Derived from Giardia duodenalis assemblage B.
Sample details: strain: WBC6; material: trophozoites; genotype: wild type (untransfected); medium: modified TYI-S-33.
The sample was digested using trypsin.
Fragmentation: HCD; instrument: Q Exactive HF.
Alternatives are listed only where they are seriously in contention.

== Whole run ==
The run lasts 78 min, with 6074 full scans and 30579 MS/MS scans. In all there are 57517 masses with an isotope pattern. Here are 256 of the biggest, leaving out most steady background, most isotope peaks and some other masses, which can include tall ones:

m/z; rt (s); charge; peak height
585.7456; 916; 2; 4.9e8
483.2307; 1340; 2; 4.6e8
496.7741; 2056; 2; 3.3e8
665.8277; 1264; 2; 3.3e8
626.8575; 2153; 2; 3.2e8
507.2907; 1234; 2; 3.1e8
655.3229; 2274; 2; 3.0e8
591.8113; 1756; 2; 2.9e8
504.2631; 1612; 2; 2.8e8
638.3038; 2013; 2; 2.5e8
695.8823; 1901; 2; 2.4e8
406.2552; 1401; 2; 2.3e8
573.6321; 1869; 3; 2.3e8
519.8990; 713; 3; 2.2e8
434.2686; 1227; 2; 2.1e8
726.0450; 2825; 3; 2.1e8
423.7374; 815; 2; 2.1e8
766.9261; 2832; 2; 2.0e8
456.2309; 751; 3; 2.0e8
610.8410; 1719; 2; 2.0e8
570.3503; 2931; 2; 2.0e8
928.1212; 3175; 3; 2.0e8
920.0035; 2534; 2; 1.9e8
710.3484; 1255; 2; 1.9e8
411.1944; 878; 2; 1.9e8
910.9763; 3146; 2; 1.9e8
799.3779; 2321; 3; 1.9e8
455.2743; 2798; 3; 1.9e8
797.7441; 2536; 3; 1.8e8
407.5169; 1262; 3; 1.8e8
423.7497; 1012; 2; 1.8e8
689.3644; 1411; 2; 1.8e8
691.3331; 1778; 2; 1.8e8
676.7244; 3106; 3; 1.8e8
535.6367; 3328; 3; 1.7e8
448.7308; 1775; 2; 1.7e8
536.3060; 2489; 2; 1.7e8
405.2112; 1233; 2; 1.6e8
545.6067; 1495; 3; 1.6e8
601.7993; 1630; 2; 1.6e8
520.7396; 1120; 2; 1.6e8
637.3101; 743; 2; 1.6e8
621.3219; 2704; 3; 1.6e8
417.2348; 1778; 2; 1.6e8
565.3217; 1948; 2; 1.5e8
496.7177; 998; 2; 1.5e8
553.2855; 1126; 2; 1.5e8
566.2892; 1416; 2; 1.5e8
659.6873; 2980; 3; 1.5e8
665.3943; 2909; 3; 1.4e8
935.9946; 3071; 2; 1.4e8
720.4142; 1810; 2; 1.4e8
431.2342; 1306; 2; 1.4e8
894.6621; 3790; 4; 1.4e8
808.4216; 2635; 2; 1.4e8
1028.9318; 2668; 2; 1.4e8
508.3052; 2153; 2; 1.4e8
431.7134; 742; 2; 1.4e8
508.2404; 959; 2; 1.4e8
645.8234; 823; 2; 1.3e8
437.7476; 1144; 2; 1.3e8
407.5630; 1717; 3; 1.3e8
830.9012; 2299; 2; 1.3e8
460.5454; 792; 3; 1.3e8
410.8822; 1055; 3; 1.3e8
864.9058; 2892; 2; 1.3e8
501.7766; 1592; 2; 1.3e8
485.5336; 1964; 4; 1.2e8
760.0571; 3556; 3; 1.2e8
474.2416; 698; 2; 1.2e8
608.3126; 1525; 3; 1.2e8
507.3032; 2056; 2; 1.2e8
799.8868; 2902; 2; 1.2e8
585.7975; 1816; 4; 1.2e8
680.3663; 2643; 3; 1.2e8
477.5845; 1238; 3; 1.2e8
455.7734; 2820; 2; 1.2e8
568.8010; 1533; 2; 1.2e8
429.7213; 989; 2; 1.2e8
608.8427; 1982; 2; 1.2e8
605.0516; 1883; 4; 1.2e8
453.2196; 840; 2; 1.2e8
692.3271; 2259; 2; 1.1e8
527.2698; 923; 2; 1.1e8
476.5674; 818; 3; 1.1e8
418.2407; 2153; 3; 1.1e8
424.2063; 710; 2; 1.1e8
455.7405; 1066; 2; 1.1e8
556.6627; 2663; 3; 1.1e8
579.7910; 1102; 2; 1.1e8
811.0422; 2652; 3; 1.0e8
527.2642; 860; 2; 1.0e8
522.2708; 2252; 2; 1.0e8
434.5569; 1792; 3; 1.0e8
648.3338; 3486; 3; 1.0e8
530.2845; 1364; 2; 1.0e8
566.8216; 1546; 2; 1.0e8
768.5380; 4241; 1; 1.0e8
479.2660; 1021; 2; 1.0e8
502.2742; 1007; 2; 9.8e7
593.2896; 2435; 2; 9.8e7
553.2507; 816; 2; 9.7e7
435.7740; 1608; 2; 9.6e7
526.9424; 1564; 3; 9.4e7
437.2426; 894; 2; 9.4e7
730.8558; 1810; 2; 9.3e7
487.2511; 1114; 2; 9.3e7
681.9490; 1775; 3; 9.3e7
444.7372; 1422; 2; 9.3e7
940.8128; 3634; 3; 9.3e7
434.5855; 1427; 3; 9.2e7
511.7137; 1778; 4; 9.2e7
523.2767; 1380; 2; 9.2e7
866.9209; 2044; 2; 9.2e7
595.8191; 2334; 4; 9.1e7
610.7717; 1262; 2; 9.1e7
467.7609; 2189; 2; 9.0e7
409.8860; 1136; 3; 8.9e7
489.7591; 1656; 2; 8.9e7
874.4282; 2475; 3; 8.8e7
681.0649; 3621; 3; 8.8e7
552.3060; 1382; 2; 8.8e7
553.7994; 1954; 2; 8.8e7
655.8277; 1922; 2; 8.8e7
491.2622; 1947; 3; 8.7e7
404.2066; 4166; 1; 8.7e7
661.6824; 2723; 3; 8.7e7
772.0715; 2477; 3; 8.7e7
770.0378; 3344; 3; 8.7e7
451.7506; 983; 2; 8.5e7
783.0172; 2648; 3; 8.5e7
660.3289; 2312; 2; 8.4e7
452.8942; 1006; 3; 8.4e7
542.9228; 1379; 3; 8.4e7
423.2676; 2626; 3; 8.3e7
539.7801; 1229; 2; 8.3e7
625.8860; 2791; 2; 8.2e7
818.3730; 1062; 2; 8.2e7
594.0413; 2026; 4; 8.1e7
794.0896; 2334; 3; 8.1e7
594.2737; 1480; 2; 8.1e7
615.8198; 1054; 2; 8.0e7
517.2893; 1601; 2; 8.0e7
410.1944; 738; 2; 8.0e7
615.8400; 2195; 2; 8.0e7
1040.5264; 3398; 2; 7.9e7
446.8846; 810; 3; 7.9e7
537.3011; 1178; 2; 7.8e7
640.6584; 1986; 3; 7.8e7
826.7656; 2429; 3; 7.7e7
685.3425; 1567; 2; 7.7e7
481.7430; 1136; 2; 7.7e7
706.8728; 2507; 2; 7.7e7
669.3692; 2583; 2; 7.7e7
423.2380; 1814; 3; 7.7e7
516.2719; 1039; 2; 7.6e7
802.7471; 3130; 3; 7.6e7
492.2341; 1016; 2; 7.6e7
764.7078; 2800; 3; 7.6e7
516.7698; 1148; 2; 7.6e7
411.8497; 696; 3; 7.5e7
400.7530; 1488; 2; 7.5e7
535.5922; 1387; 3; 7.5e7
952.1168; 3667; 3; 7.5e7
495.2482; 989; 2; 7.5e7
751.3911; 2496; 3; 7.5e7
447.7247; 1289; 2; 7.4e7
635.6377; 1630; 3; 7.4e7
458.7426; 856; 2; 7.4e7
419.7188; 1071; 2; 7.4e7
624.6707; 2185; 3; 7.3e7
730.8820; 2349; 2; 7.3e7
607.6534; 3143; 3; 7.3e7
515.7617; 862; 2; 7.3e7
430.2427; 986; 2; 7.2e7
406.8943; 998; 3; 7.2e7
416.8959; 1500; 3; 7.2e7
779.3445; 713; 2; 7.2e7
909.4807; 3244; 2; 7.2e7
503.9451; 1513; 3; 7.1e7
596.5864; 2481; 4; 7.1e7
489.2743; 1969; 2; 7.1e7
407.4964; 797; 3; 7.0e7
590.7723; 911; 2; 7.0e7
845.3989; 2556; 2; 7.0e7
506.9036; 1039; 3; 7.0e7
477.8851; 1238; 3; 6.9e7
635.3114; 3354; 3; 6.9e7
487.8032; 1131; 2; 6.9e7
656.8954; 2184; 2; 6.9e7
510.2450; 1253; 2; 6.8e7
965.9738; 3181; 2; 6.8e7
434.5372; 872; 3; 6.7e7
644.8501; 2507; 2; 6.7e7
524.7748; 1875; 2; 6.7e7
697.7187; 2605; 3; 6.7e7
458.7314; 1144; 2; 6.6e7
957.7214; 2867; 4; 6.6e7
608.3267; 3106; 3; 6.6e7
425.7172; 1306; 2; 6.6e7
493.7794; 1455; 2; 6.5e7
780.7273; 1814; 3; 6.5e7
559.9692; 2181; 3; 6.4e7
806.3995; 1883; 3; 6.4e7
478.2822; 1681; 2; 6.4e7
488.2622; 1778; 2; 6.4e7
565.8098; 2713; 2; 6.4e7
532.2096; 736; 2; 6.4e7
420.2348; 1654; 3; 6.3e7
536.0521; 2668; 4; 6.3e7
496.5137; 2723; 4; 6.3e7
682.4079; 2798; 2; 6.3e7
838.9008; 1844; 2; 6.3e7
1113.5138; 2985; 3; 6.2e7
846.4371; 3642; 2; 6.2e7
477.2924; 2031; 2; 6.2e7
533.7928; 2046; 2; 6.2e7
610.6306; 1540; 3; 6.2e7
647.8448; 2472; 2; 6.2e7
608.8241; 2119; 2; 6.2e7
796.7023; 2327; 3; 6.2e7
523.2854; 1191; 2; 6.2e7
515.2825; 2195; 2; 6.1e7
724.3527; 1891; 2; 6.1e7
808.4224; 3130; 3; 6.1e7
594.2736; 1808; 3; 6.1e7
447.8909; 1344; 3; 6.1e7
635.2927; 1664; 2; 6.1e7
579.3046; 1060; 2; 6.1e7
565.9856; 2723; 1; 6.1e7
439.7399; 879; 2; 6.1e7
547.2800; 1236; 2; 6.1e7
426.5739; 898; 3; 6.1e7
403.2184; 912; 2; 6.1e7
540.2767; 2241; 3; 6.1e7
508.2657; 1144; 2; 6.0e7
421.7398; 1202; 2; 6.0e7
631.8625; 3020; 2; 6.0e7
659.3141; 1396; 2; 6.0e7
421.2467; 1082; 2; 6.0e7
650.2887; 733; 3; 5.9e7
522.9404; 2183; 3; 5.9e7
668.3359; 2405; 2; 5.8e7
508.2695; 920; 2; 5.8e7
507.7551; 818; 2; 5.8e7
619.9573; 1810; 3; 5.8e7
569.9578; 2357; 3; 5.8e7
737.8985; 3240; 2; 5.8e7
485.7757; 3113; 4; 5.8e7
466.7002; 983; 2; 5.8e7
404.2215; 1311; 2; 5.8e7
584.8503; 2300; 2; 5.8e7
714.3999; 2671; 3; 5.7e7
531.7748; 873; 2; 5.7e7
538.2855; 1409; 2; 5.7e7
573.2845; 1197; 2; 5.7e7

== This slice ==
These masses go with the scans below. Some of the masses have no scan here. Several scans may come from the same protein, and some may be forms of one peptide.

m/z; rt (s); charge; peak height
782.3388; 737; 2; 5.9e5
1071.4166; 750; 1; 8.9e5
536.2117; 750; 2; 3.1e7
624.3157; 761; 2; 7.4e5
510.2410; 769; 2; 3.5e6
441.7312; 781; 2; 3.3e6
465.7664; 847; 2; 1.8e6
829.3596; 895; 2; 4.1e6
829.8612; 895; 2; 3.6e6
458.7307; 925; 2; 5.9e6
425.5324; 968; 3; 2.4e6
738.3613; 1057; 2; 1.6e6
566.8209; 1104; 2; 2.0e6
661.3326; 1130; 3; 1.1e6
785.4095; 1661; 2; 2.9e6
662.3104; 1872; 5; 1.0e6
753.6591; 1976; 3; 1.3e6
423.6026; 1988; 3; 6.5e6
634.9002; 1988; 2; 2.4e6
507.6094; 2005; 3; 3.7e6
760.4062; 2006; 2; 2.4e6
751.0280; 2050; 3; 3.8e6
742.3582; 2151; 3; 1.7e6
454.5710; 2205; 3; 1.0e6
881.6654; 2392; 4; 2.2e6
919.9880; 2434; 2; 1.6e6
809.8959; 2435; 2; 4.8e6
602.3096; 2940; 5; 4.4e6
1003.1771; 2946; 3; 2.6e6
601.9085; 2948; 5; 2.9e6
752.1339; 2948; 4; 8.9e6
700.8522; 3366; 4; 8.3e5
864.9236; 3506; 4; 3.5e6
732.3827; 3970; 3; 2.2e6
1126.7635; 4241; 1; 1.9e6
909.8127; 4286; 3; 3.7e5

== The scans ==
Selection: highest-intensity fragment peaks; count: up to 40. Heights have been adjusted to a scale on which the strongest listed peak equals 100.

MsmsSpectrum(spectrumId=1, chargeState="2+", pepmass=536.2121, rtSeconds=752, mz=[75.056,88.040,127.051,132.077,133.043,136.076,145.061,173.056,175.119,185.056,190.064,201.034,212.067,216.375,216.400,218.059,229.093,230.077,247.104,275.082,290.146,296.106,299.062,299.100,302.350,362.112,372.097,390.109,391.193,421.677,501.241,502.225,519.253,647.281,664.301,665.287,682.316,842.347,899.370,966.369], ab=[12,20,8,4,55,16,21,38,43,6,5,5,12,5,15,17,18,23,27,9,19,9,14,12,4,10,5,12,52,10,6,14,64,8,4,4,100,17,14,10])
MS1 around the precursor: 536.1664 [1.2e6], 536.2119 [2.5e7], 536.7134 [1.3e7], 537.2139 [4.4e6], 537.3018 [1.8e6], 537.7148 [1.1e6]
Fragment matches: y1 +R (175.119) | y2 +D (290.146) | y3 +T (391.193) | y4 +Q (519.253) | y5 +Y (682.316) | y6 +C(+57.02) (842.347) | y6^2 (421.677) | y7 +G (899.370) | b2 +DG (173.056) | b3 +G (230.077) | b4 +C(+57.02) (390.109) | y4-18 (501.241) | y4-17 (502.225) | y5-18 (664.301) | y5-17 (665.287) | b3-18 (212.067) | b4-18 (372.097) | a1 (88.040) | a2 (145.061) | a4 (362.112) | internal GC(+57.02)-28 (190.064) | internal GC(+57.02) (218.059) | internal GGC(+57.02) (275.082) | imm. C(cam) (133.043) | imm. Y (136.076)
Rank 1: DGGC(+57.02)YQTDR (99%)

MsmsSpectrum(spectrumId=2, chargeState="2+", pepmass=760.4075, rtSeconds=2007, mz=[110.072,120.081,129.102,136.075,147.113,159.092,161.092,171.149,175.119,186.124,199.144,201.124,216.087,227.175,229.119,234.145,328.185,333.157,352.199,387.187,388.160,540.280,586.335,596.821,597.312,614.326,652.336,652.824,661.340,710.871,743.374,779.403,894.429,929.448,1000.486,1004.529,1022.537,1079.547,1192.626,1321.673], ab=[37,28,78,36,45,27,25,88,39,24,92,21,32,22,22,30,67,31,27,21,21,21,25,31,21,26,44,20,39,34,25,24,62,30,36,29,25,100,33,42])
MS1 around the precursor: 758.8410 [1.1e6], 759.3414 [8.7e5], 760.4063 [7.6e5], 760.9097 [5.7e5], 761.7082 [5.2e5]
Fragment matches: y1 +R (175.119) | y6 (779.403) | y7 +D (894.429) | y8 +K (1022.537) | y9 +G (1079.547) | y9^2 (540.280) | y10 +L (1192.626) | y10^2 (596.821) | y11 +E (1321.673) | y11^2 (661.340) | y12^2 +V (710.871) | b2 +VV (199.144) | b3 +E (328.185) | y8-18 (1004.529) | y11-18^2 (652.336) | y11-17^2 (652.824) | b9-17 (1000.486) | a2 (171.149) | internal GK (186.124) | internal VE-28 (201.124) | internal VE (229.119) | imm. F (120.081)
Rank 1: VVELGKDEFNTLR (99%)

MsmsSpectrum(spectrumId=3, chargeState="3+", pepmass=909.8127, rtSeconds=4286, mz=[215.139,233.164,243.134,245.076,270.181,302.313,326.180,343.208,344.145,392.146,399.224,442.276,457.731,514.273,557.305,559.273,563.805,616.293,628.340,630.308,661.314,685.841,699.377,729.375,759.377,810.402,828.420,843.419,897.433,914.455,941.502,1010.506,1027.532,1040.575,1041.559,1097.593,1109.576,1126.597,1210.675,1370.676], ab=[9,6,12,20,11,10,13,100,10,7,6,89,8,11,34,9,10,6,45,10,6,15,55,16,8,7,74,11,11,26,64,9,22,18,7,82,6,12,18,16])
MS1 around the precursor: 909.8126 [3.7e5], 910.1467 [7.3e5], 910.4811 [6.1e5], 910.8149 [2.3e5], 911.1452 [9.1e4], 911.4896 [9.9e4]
Fragment matches: y3 +PAR (343.208) | y4 +V (442.276) | y5 +D (557.305) | y6 +A (628.340) | y7 +A (699.377) | y8 +E (828.420) | y9 +L (941.502) | y10 +V (1040.575) | y11 +G (1097.593) | y12 +I (1210.675) | b2 +LT (215.139) | b5 +TNE (559.273) | b6 +A (630.308) | b7 +V (729.375) | b8 +N (843.419) | b9 +A (914.455) | b10 +L (1027.532) | b13 +VDE (1370.676) | y3-17 (326.180) | y8-18 (810.402) | b9-17 (897.433) | b10-17 (1010.506) | b11-17 (1109.576) | internal LE (243.134) | internal DE (245.076) | internal IGV (270.181) | internal VDE (344.145) | internal DEF (392.146) | internal ALVD (399.224)
Rank 1: LTTNEAVNALVDEFIGVLEAADVPAR (99%)

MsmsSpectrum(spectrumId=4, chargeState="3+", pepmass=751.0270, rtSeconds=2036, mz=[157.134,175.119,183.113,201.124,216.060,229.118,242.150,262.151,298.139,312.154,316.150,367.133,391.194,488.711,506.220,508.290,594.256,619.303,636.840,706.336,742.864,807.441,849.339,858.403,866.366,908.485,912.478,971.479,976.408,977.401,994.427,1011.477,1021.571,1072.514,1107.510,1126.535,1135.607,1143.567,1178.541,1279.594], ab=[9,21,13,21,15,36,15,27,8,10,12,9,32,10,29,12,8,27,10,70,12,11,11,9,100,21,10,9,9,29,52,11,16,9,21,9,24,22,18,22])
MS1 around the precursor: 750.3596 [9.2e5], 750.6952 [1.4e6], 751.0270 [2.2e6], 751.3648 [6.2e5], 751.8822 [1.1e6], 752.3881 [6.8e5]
Fragment matches: y1 +R (175.119) | y2 +S (262.151) | y3 +E (391.194) | y4 +D (506.220) | y5 +L (619.303) | y6 +S (706.336) | y7 +C(+57.02) (866.366) | y8 +Q (994.427) | y9 +L (1107.510) | y10 +A (1178.541) | y11 +T (1279.594) | y18^2 (1011.477) | b2 +LD (229.118) | b3 +S (316.150) | b8 (858.403) | b9 +I (971.479) | b11 +TA (1143.567) | y7-17 (849.339) | y8-18 (976.408) | y8-17 (977.401) | y8-18^2 (488.711) | b3-18 (298.139) | b11-17 (1126.535) | a2 (201.124) | internal LQ (242.150)
Rank 1: LDSANNDKITALQC(+57.02)SLDESR as its M+1 isotope (99%)

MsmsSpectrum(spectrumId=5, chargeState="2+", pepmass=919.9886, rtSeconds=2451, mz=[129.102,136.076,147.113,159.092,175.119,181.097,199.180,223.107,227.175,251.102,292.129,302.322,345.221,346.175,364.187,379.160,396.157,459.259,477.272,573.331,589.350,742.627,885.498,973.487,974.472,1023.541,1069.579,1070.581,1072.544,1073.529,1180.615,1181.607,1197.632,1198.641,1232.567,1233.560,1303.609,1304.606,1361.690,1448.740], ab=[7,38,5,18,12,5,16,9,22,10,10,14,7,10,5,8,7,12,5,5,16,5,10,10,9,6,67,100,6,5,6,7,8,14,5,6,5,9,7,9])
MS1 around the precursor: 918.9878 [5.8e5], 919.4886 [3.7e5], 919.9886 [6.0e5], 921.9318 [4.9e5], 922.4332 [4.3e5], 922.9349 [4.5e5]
Fragment matches: y1 +R (175.119) | y5 (589.350) | y8 +PAQ (885.498) | y10 +PS (1069.579) | y11 +Q (1197.632) | b2 +LL (227.175) | b4 +YS (477.272) | y11-17 (1180.615) | b4-18 (459.259) | a2 (199.180) | internal LYS-18 (346.175) | internal LYS (364.187) | internal SYQ (379.160) | imm. Y (136.076) | y10 13C (1070.581) | y11 13C (1198.641)
Rank 1: LLYSYQPSPAQPAFVR as its M+2 isotope (75%); or LLYSYQ(+0.98)PSPAQPAFVR as its M+1 isotope (10%)
Either deamidation, or the instrument picked a heavier isotope.

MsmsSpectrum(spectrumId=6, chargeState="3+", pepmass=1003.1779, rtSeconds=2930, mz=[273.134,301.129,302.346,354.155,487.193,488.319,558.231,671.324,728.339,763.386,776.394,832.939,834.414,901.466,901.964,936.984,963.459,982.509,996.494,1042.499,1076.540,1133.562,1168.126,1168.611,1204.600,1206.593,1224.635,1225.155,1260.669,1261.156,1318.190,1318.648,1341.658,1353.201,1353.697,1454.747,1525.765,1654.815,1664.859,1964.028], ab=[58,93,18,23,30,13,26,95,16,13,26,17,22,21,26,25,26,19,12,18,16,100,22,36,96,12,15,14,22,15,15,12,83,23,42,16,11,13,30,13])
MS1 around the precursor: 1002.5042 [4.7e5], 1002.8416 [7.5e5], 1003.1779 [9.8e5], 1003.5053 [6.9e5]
Fragment matches: y4 (488.319) | y7 +C(+57.02)GE (834.414) | y8 +E (963.459) | y9 +L (1076.540) | y10 +G (1133.562) | y11 +A (1204.600) | y12 +H (1341.658) | y13 +I (1454.747) | y14 +A (1525.765) | y14^2 (763.386) | y15 +E (1654.815) | y18 +PIV (1964.028) | y18^2 (982.509) | y26^2 (1353.201) | b2 +HY (301.129) | b4 +AD (487.193) | b5 +A (558.231) | b7 +LG (728.339) | b10 +GKE (1042.499) | b15^2 (776.394) | b16 +I (1664.859) | b16^2 (832.939) | b17^2 +H (901.466) | b18^2 +A (936.984) | b3-18 (354.155) | a2 (273.134) | b17^2 13C (901.964) | y26^2 13C (1353.697)
Rank 1: HYADALGGKEPIVEAIHAGLEC(+57.02)GEIISR as its M+2 isotope (99%)

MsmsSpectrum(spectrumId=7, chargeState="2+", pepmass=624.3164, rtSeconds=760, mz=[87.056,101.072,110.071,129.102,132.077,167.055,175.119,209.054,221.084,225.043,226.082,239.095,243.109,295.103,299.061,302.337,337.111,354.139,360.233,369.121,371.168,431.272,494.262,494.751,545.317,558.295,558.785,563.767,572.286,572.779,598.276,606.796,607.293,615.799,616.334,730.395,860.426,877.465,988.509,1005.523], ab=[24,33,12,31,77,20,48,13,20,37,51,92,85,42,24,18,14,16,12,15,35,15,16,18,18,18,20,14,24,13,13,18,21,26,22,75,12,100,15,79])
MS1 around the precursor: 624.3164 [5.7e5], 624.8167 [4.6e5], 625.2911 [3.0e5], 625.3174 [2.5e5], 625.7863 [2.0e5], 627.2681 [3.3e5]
Fragment matches: y1 +R (175.119) | y3 +GK (360.233) | y4 +A (431.272) | y5 +N (545.317) | y7 +NA (730.395) | y8 +F (877.465) | y9 +Q (1005.523) | b2 +NQ (243.109) | b3 +Q (371.168) | y9-17^2 (494.751) | y10-17^2 (558.785) | b2-17 (226.082) | b3-17 (354.139) | a1 (87.056) | precursor-17^2 (615.799) | imm. Q (101.072)
Rank 1: NQQFNANAGKR (99%)

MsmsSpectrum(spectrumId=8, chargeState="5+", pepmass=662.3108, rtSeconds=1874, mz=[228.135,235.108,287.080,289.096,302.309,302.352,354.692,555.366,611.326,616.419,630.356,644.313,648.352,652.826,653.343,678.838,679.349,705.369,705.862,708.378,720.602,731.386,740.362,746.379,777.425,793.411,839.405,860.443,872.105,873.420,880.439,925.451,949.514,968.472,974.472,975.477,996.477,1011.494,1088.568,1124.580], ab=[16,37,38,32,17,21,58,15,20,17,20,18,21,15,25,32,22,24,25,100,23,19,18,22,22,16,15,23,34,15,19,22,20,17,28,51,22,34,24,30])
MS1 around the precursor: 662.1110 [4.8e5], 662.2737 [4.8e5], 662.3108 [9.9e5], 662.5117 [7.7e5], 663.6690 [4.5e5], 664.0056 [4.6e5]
Fragment matches: no assignments
Rank 1: none found

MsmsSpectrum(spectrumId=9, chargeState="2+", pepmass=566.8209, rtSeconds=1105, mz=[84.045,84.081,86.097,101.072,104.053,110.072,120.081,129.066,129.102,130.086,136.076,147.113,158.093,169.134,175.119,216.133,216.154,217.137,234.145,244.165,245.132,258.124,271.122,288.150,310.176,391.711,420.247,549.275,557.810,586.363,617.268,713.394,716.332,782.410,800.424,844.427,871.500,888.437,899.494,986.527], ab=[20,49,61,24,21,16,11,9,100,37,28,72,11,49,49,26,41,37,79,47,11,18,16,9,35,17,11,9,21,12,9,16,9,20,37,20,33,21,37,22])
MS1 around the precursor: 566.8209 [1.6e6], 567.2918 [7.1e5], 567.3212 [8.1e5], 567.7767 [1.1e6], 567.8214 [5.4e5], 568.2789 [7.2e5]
Fragment matches: y1 +K (147.113) | y2 +S (234.145) | y4 +SV (420.247) | b6 (713.394) | b7 +S (800.424) | b8 +V (899.494) | b9 +S (986.527) | y1-18 (129.102) | y1-17 (130.086) | y2-18 (216.133) | b7-18 (782.410) | b7-18^2 (391.711) | a8 (871.500) | precursor-18^2 (557.810) | imm. E-18 (84.045) | imm. K-17 (84.081) | imm. L/I (86.097) | imm. Q (101.072)
Rank 1: RQEVSLSVSK (90%)
Protein: Synaptobrevin-like protein (QR46_1715, A0A132NW11)

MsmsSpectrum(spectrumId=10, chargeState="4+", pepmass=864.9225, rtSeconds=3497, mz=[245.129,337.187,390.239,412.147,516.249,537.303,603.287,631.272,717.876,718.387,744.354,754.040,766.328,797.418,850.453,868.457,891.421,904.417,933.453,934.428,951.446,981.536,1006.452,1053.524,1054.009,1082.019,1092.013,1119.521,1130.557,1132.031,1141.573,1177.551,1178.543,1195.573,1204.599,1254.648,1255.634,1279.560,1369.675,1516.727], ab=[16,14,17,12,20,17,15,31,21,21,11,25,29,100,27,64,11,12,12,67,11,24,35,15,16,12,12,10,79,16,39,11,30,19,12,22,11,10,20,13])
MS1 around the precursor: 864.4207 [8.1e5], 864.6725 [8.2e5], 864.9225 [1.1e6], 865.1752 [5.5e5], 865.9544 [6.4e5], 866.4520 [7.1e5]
Fragment matches: y3 +KDK (390.239) | y4 +F (537.303) | y6 +PY (797.418) | y7 +A (868.457) | y8 +I (981.536) | y9 +C(+57.02) (1141.573) | y10 +I (1254.648) | y11 +D (1369.675) | y12 +F (1516.727) | y17^2 (1053.524) | y18^2 +G (1082.019) | y19^2 +P (1130.557) | y19^3 (754.040) | b10 (951.446) | b12 +PF (1195.573) | y7-18 (850.453) | b4-18 (412.147) | b8-17 (766.328) | b10-18 (933.453) | b10-17 (934.428) | b11-17^2 (516.249) | b12-18 (1177.551) | b12-17 (1178.543) | b18-18^2 (904.417) | b21-18^2 (1092.013) | internal PF (245.129) | internal PAPA (337.187) | internal PGPTYD (631.272)
Rank 1: QGEDGKPAPAPFPGPTYDLFDIC(+57.02)IAPYFKDK as its M+2 isotope (90%)

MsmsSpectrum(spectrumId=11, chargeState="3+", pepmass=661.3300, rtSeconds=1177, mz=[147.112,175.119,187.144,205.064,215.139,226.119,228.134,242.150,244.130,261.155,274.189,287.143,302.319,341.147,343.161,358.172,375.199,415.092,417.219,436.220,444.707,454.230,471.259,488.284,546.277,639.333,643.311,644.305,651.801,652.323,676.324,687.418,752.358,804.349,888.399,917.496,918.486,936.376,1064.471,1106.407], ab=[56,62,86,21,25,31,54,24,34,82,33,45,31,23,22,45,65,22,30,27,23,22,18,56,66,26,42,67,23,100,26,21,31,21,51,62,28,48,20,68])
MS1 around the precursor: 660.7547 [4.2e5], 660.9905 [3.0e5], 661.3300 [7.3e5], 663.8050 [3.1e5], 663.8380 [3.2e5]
Fragment matches: y1 +K (147.112) | y8 (917.496) | b7 (936.376) | b8 +K (1064.471) | b13^2 (804.349) | b5-18 (643.311)
Rank 1: RFWNGC(+57.02)DKPTSEEVKK as its M+1 isotope (65%)

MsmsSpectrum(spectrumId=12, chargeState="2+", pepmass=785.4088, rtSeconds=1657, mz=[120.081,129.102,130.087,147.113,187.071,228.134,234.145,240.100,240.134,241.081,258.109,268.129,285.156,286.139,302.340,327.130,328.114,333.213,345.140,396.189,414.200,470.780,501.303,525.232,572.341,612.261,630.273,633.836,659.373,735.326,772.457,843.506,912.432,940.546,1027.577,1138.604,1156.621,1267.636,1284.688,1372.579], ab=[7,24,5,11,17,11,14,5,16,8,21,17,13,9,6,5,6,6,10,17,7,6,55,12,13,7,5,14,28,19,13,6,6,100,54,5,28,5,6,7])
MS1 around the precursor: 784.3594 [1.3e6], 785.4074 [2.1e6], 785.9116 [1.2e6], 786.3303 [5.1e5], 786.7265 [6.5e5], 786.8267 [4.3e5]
Fragment matches: y1 +K (147.113) | y3 +SV (333.213) | y5 +PA (501.303) | y6 +A (572.341) | y7 +S (659.373) | y8 +L (772.457) | y10 +PA (940.546) | y10^2 (470.780) | y11 +S (1027.577) | y12 +E (1156.621) | y13 +Q (1284.688) | b2 +EG (187.071) | b3 +V (286.139) | b4 +Q (414.200) | b6 +ES (630.273) | y1-18 (129.102) | y1-17 (130.087) | y12-18 (1138.604) | y13-18^2 (633.836) | b3-18 (268.129) | b4-18 (396.189) | b5-18 (525.232) | b6-18 (612.261) | internal VQ (228.134) | internal QE-18 (240.100) | internal APA (240.134) | internal QE (258.109) | internal GVQ (285.156) | internal QES-18 (327.130) | internal QES (345.140)
Rank 1: EGVQESPALSAPASVK (99%)

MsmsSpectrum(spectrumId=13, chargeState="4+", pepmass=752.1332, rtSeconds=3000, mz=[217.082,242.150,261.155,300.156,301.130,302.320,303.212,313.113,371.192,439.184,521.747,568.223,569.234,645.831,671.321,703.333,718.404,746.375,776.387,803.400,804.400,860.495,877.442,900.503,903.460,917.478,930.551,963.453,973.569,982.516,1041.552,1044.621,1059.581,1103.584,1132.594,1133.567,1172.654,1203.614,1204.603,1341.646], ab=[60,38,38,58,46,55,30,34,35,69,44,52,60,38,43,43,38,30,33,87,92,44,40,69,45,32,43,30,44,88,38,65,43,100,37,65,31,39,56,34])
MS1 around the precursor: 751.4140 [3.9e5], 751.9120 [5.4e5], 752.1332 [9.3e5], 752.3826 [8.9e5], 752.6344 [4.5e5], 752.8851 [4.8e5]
Fragment matches: y8 (963.453) | y10 +GL (1133.567) | y11 +A (1204.603) | y12 +H (1341.646) | y16^2 (877.442) | y18^2 +PI (982.516) | b2 +HY (301.130) | b6 (671.321) | b10^2 (521.747) | b15^2 (776.387) | internal ALG (242.150) | internal DAL (300.156) | internal ADAL (371.192)
Rank 1: HYADALGGKEPIVEAIHAGLEC(+57.02)GEIISR (90%)

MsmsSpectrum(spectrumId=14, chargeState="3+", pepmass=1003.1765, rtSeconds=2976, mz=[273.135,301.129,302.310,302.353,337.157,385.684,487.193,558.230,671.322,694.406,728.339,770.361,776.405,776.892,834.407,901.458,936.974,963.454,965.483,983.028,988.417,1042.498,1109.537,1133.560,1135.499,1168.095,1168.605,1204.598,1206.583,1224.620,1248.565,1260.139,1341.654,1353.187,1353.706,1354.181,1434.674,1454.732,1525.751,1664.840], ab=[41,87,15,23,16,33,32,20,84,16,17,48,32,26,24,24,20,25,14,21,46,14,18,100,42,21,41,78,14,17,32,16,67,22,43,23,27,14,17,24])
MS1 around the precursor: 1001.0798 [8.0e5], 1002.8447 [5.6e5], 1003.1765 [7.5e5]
Fragment matches: y7 (834.407) | y8 +E (963.454) | y10 +GL (1133.560) | y11 +A (1204.598) | y12 +H (1341.654) | y13 +I (1454.732) | y14 +A (1525.751) | y22^2 (1168.095) | y26^2 (1353.187) | b2 +HY (301.129) | b4 +AD (487.193) | b5 +A (558.230) | b6 +L (671.322) | b7 +G (728.339) | b10 +GKE (1042.498) | b15^2 (776.405) | b16 +I (1664.840) | b17^2 +H (901.458) | b18^2 +A (936.974) | b19^2 +G (965.483) | a2 (273.135) | y22^2 13C (1168.605)
Rank 1: HYADALGGKEPIVEAIHAGLEC(+57.02)GEIISR as its M+2 isotope (99%)

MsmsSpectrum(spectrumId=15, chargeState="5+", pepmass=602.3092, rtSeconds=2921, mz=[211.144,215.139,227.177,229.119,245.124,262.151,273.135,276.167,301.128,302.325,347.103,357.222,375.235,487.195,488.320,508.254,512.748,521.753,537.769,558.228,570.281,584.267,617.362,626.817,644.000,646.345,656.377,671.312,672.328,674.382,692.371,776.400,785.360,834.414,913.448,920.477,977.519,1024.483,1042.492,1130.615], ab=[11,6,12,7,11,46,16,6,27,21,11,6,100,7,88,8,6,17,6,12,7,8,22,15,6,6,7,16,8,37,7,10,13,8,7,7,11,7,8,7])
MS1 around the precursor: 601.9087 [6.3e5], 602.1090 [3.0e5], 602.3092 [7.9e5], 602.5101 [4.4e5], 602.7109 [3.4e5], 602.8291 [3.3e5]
Fragment matches: y2 +SR (262.151) | y3 +I (375.235) | y4 +I (488.320) | y5 +E (617.362) | y6 +G (674.382) | y7 +C(+57.02) (834.414) | b2 +HY (301.128) | b4 +AD (487.195) | b5 +A (558.228) | b6 +L (671.312) | b8 +GG (785.360) | b9 +K (913.448) | b10 +E (1042.492) | b10^2 (521.753) | b11^2 +P (570.281) | b12^2 +I (626.817) | b15^2 +VEA (776.400) | b19^3 (644.000) | y2-17 (245.124) | y3-18 (357.222) | y6-18 (656.377) | b10-18 (1024.483) | b10-18^2 (512.748) | a2 (273.135) | internal PI (211.144) | internal II (227.177) | internal VE (229.119) | internal EC(+57.02)G (347.103)
Rank 1: HYADALGGKEPIVEAIHAGLEC(+57.02)GEIISR as its M+2 isotope (99%)

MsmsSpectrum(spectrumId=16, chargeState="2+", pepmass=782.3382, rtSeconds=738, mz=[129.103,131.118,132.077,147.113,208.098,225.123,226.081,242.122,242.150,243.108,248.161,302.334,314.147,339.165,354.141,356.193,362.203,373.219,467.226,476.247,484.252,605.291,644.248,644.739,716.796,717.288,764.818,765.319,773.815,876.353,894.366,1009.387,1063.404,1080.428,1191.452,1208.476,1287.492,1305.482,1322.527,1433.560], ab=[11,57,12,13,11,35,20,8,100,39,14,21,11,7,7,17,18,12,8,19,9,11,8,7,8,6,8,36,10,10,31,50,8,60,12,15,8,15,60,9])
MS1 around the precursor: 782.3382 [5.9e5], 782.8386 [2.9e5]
Fragment matches: y1 +K (147.113) | y2 +T (248.161) | y3 +N (362.203) | y4 +N (476.247) | y5 +E (605.291) | y6 +C(+57.02) (765.319) | y7 +E (894.366) | y8 +D (1009.387) | y9 +A (1080.428) | y10 +Q (1208.476) | y11 +N (1322.527) | b2 +LQ (242.150) | b3 +N (356.193) | b4 +Q (484.252) | y1-18 (129.103) | y7-18 (876.353) | y9-17 (1063.404) | y10-17 (1191.452) | y12-17 (1433.560) | y12-18^2 (716.796) | y12-17^2 (717.288) | b2-17 (225.123) | b3-17 (339.165) | b4-17 (467.226) | internal QN (243.108) | internal NQA (314.147)
Rank 1: LQNQADEC(+57.02)ENNTK (99%)

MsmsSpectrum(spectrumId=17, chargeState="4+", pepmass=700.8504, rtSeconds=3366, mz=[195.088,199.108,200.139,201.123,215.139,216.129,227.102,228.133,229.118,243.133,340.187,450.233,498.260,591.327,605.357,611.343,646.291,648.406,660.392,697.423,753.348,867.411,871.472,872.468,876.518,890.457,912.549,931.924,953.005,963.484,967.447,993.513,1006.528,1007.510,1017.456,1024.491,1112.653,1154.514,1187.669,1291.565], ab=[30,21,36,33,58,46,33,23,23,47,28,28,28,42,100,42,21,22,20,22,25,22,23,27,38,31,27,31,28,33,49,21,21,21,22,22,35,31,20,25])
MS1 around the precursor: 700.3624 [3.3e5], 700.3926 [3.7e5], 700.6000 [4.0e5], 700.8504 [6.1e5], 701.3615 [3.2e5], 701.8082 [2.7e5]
Fragment matches: y4 (450.233) | y8 (1017.456) | y9 +H (1154.514) | y10 +H (1291.565) | y10^2 (646.291) | y12^2 +TI (753.348) | y14^2 +DI (867.411) | y15^2 +E (931.924) | y16^2 +A (967.447) | internal PEL (340.187) | internal PELSA (498.260) | internal PELSAI (611.343)
Rank 1: AAPELSAIIAEDITIHHMLYC(+57.02)STSR as its M+1 isotope (90%)

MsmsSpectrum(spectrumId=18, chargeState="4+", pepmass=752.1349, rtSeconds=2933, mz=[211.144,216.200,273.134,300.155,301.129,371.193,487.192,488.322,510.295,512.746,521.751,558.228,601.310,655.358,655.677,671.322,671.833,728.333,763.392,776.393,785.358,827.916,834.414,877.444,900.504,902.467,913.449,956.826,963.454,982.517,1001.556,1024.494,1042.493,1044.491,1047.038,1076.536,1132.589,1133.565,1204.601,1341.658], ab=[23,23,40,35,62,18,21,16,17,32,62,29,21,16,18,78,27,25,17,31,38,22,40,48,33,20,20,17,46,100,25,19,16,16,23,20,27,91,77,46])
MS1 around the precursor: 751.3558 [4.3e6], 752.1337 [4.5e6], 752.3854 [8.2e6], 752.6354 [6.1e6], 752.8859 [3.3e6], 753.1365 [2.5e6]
Same precursor as scan 13. Shared peaks include that scan's b10^2, b15^2, y8, y10, y11, y12, y16^2 and y18^2.
Fragment matches: y4 (488.322) | y7 +C(+57.02)GE (834.414) | y8 +E (963.454) | y9 +L (1076.536) | y10 +G (1133.565) | y11 +A (1204.601) | y12 +H (1341.658) | y14^2 +AI (763.392) | y15^2 +E (827.916) | y16^2 +V (877.444) | y18^2 +PI (982.517) | y19^2 +E (1047.038) | y26^3 (902.467) | y27^3 +Y (956.826) | b2 +HY (301.129) | b4 +AD (487.192) | b5 +A (558.228) | b6 +L (671.322) | b7 +G (728.333) | b8 +G (785.358) | b9 +K (913.449) | b10 +E (1042.493) | b10^2 (521.751) | b15^2 (776.393) | b17^3 +IH (601.310) | b10-18 (1024.494) | b10-18^2 (512.746) | a2 (273.134) | internal PI (211.144) | internal PIVEA (510.295)
Rank 1: HYADALGGKEPIVEAIHAGLEC(+57.02)GEIISR (99%)
Likely co-fragmented peptide: DALAMTPIDTVLDK, 2+, precursor 751.89. Ions: b3 (300.155) | b4 (371.193) | y8 (900.504) | y9 (1001.556) | y10 (1132.589)

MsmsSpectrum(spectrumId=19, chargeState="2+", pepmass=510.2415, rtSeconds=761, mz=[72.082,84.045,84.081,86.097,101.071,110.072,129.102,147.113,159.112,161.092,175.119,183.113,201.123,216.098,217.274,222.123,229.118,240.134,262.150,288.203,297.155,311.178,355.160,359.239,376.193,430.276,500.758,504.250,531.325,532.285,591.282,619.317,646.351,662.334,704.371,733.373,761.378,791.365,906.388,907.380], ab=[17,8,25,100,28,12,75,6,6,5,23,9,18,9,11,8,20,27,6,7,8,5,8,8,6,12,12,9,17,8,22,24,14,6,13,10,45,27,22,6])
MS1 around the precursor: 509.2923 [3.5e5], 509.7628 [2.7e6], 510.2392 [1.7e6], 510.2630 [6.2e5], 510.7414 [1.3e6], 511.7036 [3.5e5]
Fragment matches: y1 +R (175.119) | y2 +S (262.150) | y3 +N (376.193) | y5 +GV (532.285) | y6 +S (619.317) | y8 +GD (791.365) | y9 +D (906.388) | b2 +ID (229.118) | a2 (201.123) | imm. V (72.082) | imm. L/I (86.097)
Rank 1: IDGDSGVNSR (99%)

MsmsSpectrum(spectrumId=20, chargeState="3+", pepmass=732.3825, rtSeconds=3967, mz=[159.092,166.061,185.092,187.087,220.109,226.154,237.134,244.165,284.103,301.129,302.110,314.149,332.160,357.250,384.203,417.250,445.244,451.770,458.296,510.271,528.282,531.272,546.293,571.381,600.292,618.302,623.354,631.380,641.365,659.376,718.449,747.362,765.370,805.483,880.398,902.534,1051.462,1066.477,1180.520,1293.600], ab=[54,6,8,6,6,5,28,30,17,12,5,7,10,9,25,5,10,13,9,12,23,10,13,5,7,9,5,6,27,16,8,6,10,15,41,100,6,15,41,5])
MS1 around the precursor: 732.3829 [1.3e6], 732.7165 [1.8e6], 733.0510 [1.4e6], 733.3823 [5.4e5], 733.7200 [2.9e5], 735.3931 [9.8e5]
Fragment matches: y2 +PK (244.165) | y3 +L (357.250) | y4 +T (458.296) | y5 +L (571.381) | y6 +F (718.449) | y7 +S (805.483) | y8 +P (902.534) | y8^2 (451.770) | b2 +VH (237.134) | b3 +F (384.203) | b4 +F (531.272) | b5 +S (618.302) | b6 +F (765.370) | b7 +D (880.398) | b8 +W (1066.477) | b9 +N (1180.520) | b10 +I (1293.600) | y2-18 (226.154) | b5-18 (600.292) | b6-18 (747.362) | internal PS (185.092) | internal WN (301.129) | internal DW (302.110) | internal PSF-18 (314.149) | internal PSF (332.160) | internal IPSF (445.244) | internal PSFLT (546.293) | internal PSFLTL (659.376) | imm. W (159.092)
Rank 1: VHFFSFDWNIPSFLTLPK (99%)

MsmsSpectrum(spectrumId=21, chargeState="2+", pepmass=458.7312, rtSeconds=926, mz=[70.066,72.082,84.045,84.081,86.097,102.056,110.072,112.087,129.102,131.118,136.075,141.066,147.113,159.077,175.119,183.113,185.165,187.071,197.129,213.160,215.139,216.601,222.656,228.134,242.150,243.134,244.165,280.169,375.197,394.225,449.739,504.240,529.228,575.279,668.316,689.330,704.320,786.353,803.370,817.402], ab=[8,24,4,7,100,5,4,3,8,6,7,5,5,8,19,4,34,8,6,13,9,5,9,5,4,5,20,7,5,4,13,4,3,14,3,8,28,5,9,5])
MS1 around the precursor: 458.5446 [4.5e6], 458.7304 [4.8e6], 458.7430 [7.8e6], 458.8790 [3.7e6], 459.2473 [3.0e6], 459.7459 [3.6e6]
Fragment matches: y1 +K (147.113) | y2 +P (244.165) | y6 (689.330) | y7 +N (803.370) | b2 +IN (228.134) | y1-18 (129.102) | y7-17 (786.353) | internal GE-28 (159.077) | internal GE (187.071) | internal VP (197.129) | imm. P (70.066) | imm. V (72.082) | imm. E-18 (84.045) | imm. K-17 (84.081) | imm. L/I (86.097) | imm. E (102.056)
Rank 1: INGEC(+57.02)VPK (99%)
Likely co-fragmented peptide: VLEAEAER, 2+, precursor 458.74. Ions: y1 (175.119) | b2 (213.160) | y3 (375.197) | y4 (504.240) | y5 (575.279) | y6 (704.320) | y7 (817.402)

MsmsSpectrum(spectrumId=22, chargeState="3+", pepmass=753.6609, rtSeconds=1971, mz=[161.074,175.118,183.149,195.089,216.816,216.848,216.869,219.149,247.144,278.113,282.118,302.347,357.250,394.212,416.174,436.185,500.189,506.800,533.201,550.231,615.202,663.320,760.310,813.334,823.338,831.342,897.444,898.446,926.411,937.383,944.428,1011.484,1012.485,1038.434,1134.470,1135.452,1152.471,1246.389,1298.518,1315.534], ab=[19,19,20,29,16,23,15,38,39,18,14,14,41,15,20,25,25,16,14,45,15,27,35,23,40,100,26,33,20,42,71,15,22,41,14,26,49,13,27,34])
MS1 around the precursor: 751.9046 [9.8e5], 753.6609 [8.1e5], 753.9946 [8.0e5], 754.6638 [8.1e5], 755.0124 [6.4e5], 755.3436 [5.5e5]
Fragment matches: y3 +C(+57.02)EK (436.185) | y4 +N (550.231) | y5 +L (663.320) | y6 +C(+57.02) (823.338) | y7 +N (937.383) | y8 +T (1038.434) | y9 +N (1152.471) | y10 +Y (1315.534) | b2 +GH (195.089) | b3 +S (282.118) | b5 +MS (500.189) | b7 +PY (760.310) | b8 +A (831.342) | b8^2 (416.174) | b9 +I (944.428) | y4-17 (533.201) | y9-18 (1134.470) | y9-17 (1135.452) | y10-17 (1298.518) | b8-18 (813.334) | b9-18 (926.411) | internal YN (278.113)
Rank 1: GHSMSPYAIYNTNC(+57.02)LNC(+57.02)EK (99%)

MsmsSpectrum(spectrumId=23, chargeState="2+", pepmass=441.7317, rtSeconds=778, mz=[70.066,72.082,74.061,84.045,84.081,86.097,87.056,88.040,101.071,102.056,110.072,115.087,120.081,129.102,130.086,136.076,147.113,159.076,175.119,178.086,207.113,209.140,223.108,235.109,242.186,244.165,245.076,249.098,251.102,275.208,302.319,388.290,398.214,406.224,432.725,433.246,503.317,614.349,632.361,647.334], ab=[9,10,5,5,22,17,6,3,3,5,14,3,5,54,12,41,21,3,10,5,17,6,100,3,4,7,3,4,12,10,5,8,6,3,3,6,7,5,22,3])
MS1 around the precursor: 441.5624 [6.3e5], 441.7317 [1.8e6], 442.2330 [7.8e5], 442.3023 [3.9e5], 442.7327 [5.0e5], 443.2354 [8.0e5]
Fragment matches: y1 +K (147.113) | y2 +K (275.208) | y3 +I (388.290) | y4 +D (503.317) | y5 +E (632.361) | y6^2 +Y (398.214) | b2 +SY (251.102) | y1-18 (129.102) | y1-17 (130.086) | y5-18 (614.349) | a2 (223.108) | precursor-18^2 (432.725) | internal IK (242.186) | internal ED (245.076) | imm. E-18 (84.045) | imm. K-17 (84.081) | imm. L/I (86.097) | imm. D (88.040) | imm. E (102.056) | imm. Y (136.076)
Rank 1: SYEDIKK (99%)

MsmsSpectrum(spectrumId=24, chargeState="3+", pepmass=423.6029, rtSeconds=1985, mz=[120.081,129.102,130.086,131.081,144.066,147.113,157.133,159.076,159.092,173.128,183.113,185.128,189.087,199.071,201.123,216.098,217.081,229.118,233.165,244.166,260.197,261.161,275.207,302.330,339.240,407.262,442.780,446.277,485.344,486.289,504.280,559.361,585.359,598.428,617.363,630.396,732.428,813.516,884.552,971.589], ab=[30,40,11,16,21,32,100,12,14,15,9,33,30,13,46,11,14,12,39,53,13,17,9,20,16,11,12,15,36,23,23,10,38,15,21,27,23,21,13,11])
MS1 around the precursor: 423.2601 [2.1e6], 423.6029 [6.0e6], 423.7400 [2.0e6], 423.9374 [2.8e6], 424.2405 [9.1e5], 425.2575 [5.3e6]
Fragment matches: y1 +K (147.113) | y2 +K (275.207) | y4 +PL (485.344) | y5 +L (598.428) | y7 +SQ (813.516) | y7^2 (407.262) | y8 +A (884.552) | y8^2 (442.780) | y9 +S (971.589) | b2 +AL (185.128) | y1-18 (129.102) | y1-17 (130.086) | a2 (157.133) | internal PLK (339.240)
Rank 1: ALLSASQLPLKK (99%)
Protein: Synaptobrevin-like protein (QR46_1715, A0A132NW11)

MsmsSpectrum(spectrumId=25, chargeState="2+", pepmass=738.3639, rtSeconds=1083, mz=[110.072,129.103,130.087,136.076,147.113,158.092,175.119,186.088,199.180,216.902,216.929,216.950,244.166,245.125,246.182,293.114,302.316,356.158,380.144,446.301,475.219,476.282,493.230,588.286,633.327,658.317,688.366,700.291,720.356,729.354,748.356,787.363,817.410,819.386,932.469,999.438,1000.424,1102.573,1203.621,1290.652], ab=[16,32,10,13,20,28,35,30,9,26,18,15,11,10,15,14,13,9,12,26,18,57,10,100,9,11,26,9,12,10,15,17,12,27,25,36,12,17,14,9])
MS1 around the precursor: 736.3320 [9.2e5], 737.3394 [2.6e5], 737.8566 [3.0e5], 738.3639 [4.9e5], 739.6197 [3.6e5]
Fragment matches: y1 +R (175.119) | y4 +TLS (476.282) | y6 +PD (688.366) | y7 +E (817.410) | y10^2 +SRD (588.286) | b6 (658.317) | b7 +E (787.363) | b9 +PD (999.438) | y1-17 (158.092) | y2-17 (245.125) | precursor-17^2 (729.354)
Rank 1: LADSRDEPDTLSR as its M+1 isotope (90%)
Protein: Synaptobrevin-like protein (QR46_1715, A0A132NW11)

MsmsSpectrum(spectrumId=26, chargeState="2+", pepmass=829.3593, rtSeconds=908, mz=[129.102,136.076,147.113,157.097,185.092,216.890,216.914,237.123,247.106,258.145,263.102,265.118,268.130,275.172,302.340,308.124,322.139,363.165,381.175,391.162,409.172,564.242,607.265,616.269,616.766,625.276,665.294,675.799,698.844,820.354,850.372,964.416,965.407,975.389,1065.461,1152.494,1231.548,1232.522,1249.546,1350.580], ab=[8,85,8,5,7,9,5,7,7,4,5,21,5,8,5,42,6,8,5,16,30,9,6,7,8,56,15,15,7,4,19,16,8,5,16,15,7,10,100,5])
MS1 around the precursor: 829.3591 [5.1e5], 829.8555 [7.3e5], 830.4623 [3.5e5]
Fragment matches: y1 +K (147.113) | y2 +Q (275.172) | y4 +C(+57.02)E (564.242) | y5 +T (665.294) | y7 +GQ (850.372) | y8 +N (964.416) | y9 +T (1065.461) | y10 +S (1152.494) | y11 +P (1249.546) | y11^2 (625.276) | y12^2 +T (675.799) | b3 +SGY (308.124) | b4 +T (409.172) | y1-18 (129.102) | y2-17 (258.145) | y11-17 (1232.522) | y11-18^2 (616.269) | y11-17^2 (616.766) | b4-18 (391.162) | a4 (381.175) | precursor-18^2 (820.354) | internal PS-28 (157.097) | internal PS (185.092) | internal YT-28 (237.123) | internal YT-18 (247.106) | internal YT (265.118) | internal GYT (322.139) | imm. Y (136.076)
Rank 1: SGYTPSTNGQTC(+57.02)EQK (99%)

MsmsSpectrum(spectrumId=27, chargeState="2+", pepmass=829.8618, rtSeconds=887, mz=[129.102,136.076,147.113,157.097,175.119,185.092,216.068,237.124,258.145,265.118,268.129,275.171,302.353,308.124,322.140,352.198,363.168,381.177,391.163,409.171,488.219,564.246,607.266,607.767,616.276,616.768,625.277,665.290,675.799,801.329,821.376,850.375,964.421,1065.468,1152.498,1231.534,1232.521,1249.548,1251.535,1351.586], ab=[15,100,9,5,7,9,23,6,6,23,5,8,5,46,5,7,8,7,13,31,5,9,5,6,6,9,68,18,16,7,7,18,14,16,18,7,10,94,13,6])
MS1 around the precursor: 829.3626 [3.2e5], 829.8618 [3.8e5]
Fragment matches: y1 +K (147.113) | y2 +Q (275.171) | y4 +C(+57.02)E (564.246) | y5 +T (665.290) | y7 +GQ (850.375) | y8 +N (964.421) | y9 +T (1065.468) | y10 +S (1152.498) | y11 +P (1249.548) | y11^2 (625.277) | y12^2 +T (675.799) | b3 +SGY (308.124) | b4 +T (409.171) | y1-18 (129.102) | y2-17 (258.145) | y11-18 (1231.534) | y11-17 (1232.521) | y11-18^2 (616.276) | y11-17^2 (616.768) | b4-18 (391.163) | b5-18 (488.219) | a4 (381.177) | internal PS-28 (157.097) | internal PS (185.092) | internal YT-28 (237.124) | internal YT (265.118) | internal GYT (322.140) | imm. Y (136.076)
Rank 1: SGYTPSTNGQTC(+57.02)EQK as its M+1 isotope (99%)

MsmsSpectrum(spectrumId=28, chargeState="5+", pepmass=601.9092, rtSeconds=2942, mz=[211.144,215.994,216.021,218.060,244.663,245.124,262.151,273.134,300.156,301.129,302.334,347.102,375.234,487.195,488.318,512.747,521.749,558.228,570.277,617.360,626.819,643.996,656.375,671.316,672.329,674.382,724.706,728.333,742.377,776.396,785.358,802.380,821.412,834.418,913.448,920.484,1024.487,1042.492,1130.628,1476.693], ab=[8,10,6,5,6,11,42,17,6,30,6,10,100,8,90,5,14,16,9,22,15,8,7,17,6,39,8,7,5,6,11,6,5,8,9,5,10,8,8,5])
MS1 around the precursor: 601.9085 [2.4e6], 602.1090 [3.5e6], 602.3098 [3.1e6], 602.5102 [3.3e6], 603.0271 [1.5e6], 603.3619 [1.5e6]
The same neutral mass as scan 18, at another charge and at about the same time. Recurring here: that scan's b7, b8, b9, b10, b10^2, b15^2, y4 and y7.
Fragment matches: y2 +SR (262.151) | y3 +I (375.234) | y4 +I (488.318) | y4^2 (244.663) | y5 +E (617.360) | y6 +G (674.382) | y7 +C(+57.02) (834.418) | b2 +HY (301.129) | b4 +AD (487.195) | b5 +A (558.228) | b6 +L (671.316) | b7 +G (728.333) | b8 +G (785.358) | b9 +K (913.448) | b10 +E (1042.492) | b10^2 (521.749) | b11^2 +P (570.277) | b12^2 +I (626.819) | b15^2 +VEA (776.396) | b19^3 (643.996) | b21^3 +LE (724.706) | y2-17 (245.124) | y6-18 (656.375) | b10-18 (1024.487) | b10-18^2 (512.747) | a2 (273.134) | internal PI (211.144) | internal C(+57.02)G (218.060) | internal DAL (300.156) | internal EC(+57.02)G (347.102)
Rank 1: HYADALGGKEPIVEAIHAGLEC(+57.02)GEIISR (99%)

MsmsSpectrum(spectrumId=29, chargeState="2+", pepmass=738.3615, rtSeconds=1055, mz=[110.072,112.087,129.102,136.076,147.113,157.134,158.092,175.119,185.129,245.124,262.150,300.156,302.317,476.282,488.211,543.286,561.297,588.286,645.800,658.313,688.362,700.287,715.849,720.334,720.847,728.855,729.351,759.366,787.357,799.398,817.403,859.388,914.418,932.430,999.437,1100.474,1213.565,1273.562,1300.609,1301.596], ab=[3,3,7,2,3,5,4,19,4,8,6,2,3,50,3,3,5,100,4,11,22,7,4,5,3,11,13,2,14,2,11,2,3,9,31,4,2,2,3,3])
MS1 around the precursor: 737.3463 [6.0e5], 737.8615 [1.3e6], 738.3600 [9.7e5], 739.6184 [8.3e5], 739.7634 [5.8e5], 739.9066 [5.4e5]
Fragment matches: y1 +R (175.119) | y2 +S (262.150) | y4 +TL (476.282) | y6 +PD (688.362) | y7 +E (817.403) | y8 +D (932.430) | y10^2 +SR (588.286) | y11^2 +D (645.800) | b2 +LA (185.129) | b3 +D (300.156) | b5 +SR (543.286) | b6 +D (658.313) | b7 +E (787.357) | b9 +PD (999.437) | b11 +TL (1213.565) | b12 +S (1300.609) | y1-17 (158.092) | y2-17 (245.124) | y7-18 (799.398) | y8-18 (914.418) | y11-17 (1273.562) | a2 (157.134) | a7 (759.366) | precursor-18^2 (728.855) | precursor-17^2 (729.351) | internal SRDE (488.211) | imm. R-17 (112.087)
Rank 1: LADSRDEPDTLSR as its M+1 isotope (99%)
Protein: Synaptobrevin-like protein (QR46_1715, A0A132NW11)

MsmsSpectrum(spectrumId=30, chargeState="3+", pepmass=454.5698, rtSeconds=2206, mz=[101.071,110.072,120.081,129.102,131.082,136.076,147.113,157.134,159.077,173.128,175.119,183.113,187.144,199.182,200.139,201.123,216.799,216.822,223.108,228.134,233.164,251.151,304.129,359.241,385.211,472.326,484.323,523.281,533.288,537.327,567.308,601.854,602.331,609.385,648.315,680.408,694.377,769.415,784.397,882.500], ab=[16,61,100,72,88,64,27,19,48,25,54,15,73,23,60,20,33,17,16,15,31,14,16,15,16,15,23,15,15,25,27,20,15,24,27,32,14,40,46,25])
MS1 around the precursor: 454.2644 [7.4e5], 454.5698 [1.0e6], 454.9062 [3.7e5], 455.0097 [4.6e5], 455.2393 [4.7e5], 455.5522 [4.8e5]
Fragment matches: y1 +R (175.119) | y3 +AI (359.241) | y4 +L (472.326) | y5 +H (609.385) | y6 +C(+57.02) (769.415) | y6^2 (385.211) | y7 +L (882.500) | y8^2 +Y (523.281) | b2 +SA (159.077) | a2 (131.082) | imm. H (110.072) | imm. Y (136.076)
Rank 1: SAASYLC(+57.02)HLAIR (99%)

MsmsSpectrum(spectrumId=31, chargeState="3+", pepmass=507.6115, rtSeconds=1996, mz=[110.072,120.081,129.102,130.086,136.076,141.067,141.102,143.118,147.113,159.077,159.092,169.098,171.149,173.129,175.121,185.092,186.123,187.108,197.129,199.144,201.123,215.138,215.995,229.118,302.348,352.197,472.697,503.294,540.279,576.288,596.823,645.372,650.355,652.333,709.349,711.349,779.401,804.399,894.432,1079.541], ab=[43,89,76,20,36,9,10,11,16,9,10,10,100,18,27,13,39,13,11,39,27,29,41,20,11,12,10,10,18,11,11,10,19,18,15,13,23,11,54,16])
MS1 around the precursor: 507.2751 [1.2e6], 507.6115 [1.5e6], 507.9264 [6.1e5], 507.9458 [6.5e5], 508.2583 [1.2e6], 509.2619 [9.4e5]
Fragment matches: y1 +R (175.121) | y4 +NTL (503.294) | y5 +F (650.355) | y6 +E (779.401) | y7 +D (894.432) | y9 +GK (1079.541) | y9^2 (540.279) | y10^2 +L (596.823) | b2 +VV (199.144) | y3-18^2 (186.123) | y11-18^2 (652.333) | a2 (171.149) | internal TL-18 (197.129) | internal VE-28 (201.123) | internal TL (215.138) | internal VE (229.118) | imm. F (120.081)
Rank 1: VVELGKDEFNTLR as its M+1 isotope (99%)

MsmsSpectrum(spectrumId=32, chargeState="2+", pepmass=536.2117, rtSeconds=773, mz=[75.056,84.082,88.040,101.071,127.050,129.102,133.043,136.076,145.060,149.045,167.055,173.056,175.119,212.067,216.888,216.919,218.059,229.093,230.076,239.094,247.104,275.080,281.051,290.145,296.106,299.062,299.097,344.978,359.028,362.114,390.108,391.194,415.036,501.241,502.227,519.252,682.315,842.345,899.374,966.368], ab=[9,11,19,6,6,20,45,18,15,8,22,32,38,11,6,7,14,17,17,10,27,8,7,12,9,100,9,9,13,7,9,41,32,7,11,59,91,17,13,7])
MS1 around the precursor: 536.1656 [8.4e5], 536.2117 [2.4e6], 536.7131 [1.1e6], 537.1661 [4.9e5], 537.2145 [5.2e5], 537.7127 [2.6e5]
The same precursor as scan 1 and at about the same time. Recurring here: that scan's b4, y1, y2, y3, y4, y5, y6 and y7.
Fragment matches: y1 +R (175.119) | y2 +D (290.145) | y3 +T (391.194) | y4 +Q (519.252) | y5 +Y (682.315) | y6 +C(+57.02) (842.345) | y7 +G (899.374) | b2 +DG (173.056) | b3 +G (230.076) | b4 +C(+57.02) (390.108) | y4-18 (501.241) | y4-17 (502.227) | b3-18 (212.067) | a1 (88.040) | a2 (145.060) | a4 (362.114) | internal GC(+57.02) (218.059) | internal GGC(+57.02) (275.080) | imm. Q (101.071) | imm. C(cam) (133.043) | imm. Y (136.076)
Rank 1: DGGC(+57.02)YQTDR (99%)

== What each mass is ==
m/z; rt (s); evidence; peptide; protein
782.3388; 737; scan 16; LQNQADEC(+57.02)ENNTK; -
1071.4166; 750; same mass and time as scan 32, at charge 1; DGGC(+57.02)YQTDR; -
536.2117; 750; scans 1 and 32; DGGC(+57.02)YQTDR; -
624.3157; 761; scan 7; NQQFNANAGKR; -
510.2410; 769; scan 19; IDGDSGVNSR; -
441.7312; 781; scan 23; SYEDIKK; -
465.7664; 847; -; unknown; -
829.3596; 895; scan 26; SGYTPSTNGQTC(+57.02)EQK; -
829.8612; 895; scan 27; SGYTPSTNGQTC(+57.02)EQK as its M+1 isotope; -
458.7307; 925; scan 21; INGEC(+57.02)VPK; -
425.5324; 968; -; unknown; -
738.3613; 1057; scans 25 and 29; LADSRDEPDTLSR as its M+1 isotope; Synaptobrevin-like protein (A0A132NW11)
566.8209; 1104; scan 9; RQEVSLSVSK; Synaptobrevin-like protein (A0A132NW11)
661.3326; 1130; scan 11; RFWNGC(+57.02)DKPTSEEVKK as its M+1 isotope (uncertain); -
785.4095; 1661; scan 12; EGVQESPALSAPASVK; -
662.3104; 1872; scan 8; unknown; -
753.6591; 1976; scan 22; GHSMSPYAIYNTNC(+57.02)LNC(+57.02)EK; -
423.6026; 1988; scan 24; ALLSASQLPLKK; Synaptobrevin-like protein (A0A132NW11)
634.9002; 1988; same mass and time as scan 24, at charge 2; ALLSASQLPLKK; Synaptobrevin-like protein (A0A132NW11)
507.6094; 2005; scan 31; VVELGKDEFNTLR as its M+1 isotope; -
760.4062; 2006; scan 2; VVELGKDEFNTLR; -
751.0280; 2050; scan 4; LDSANNDKITALQC(+57.02)SLDESR as its M+1 isotope; -
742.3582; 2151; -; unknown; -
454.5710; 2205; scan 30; SAASYLC(+57.02)HLAIR; -
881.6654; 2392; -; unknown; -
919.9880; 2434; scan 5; LLYSYQPSPAQPAFVR as its M+2 isotope (uncertain); -
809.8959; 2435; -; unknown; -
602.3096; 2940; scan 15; HYADALGGKEPIVEAIHAGLEC(+57.02)GEIISR as its M+2 isotope; -
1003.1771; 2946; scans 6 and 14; HYADALGGKEPIVEAIHAGLEC(+57.02)GEIISR as its M+2 isotope; -
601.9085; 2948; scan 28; HYADALGGKEPIVEAIHAGLEC(+57.02)GEIISR; -
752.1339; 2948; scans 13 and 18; HYADALGGKEPIVEAIHAGLEC(+57.02)GEIISR; -
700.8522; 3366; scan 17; AAPELSAIIAEDITIHHMLYC(+57.02)STSR as its M+1 isotope; -
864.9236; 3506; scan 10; QGEDGKPAPAPFPGPTYDLFDIC(+57.02)IAPYFKDK as its M+2 isotope; -
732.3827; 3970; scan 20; VHFFSFDWNIPSFLTLPK; -
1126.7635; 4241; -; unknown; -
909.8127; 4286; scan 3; LTTNEAVNALVDEFIGVLEAADVPAR; -

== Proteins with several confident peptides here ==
- Scans 9, 24, 25 and 29: 3 peptides of Synaptobrevin-like protein (QR46_1715, A0A132NW11). These scans cover residues 30-39 and 119-143 of its 239 residues.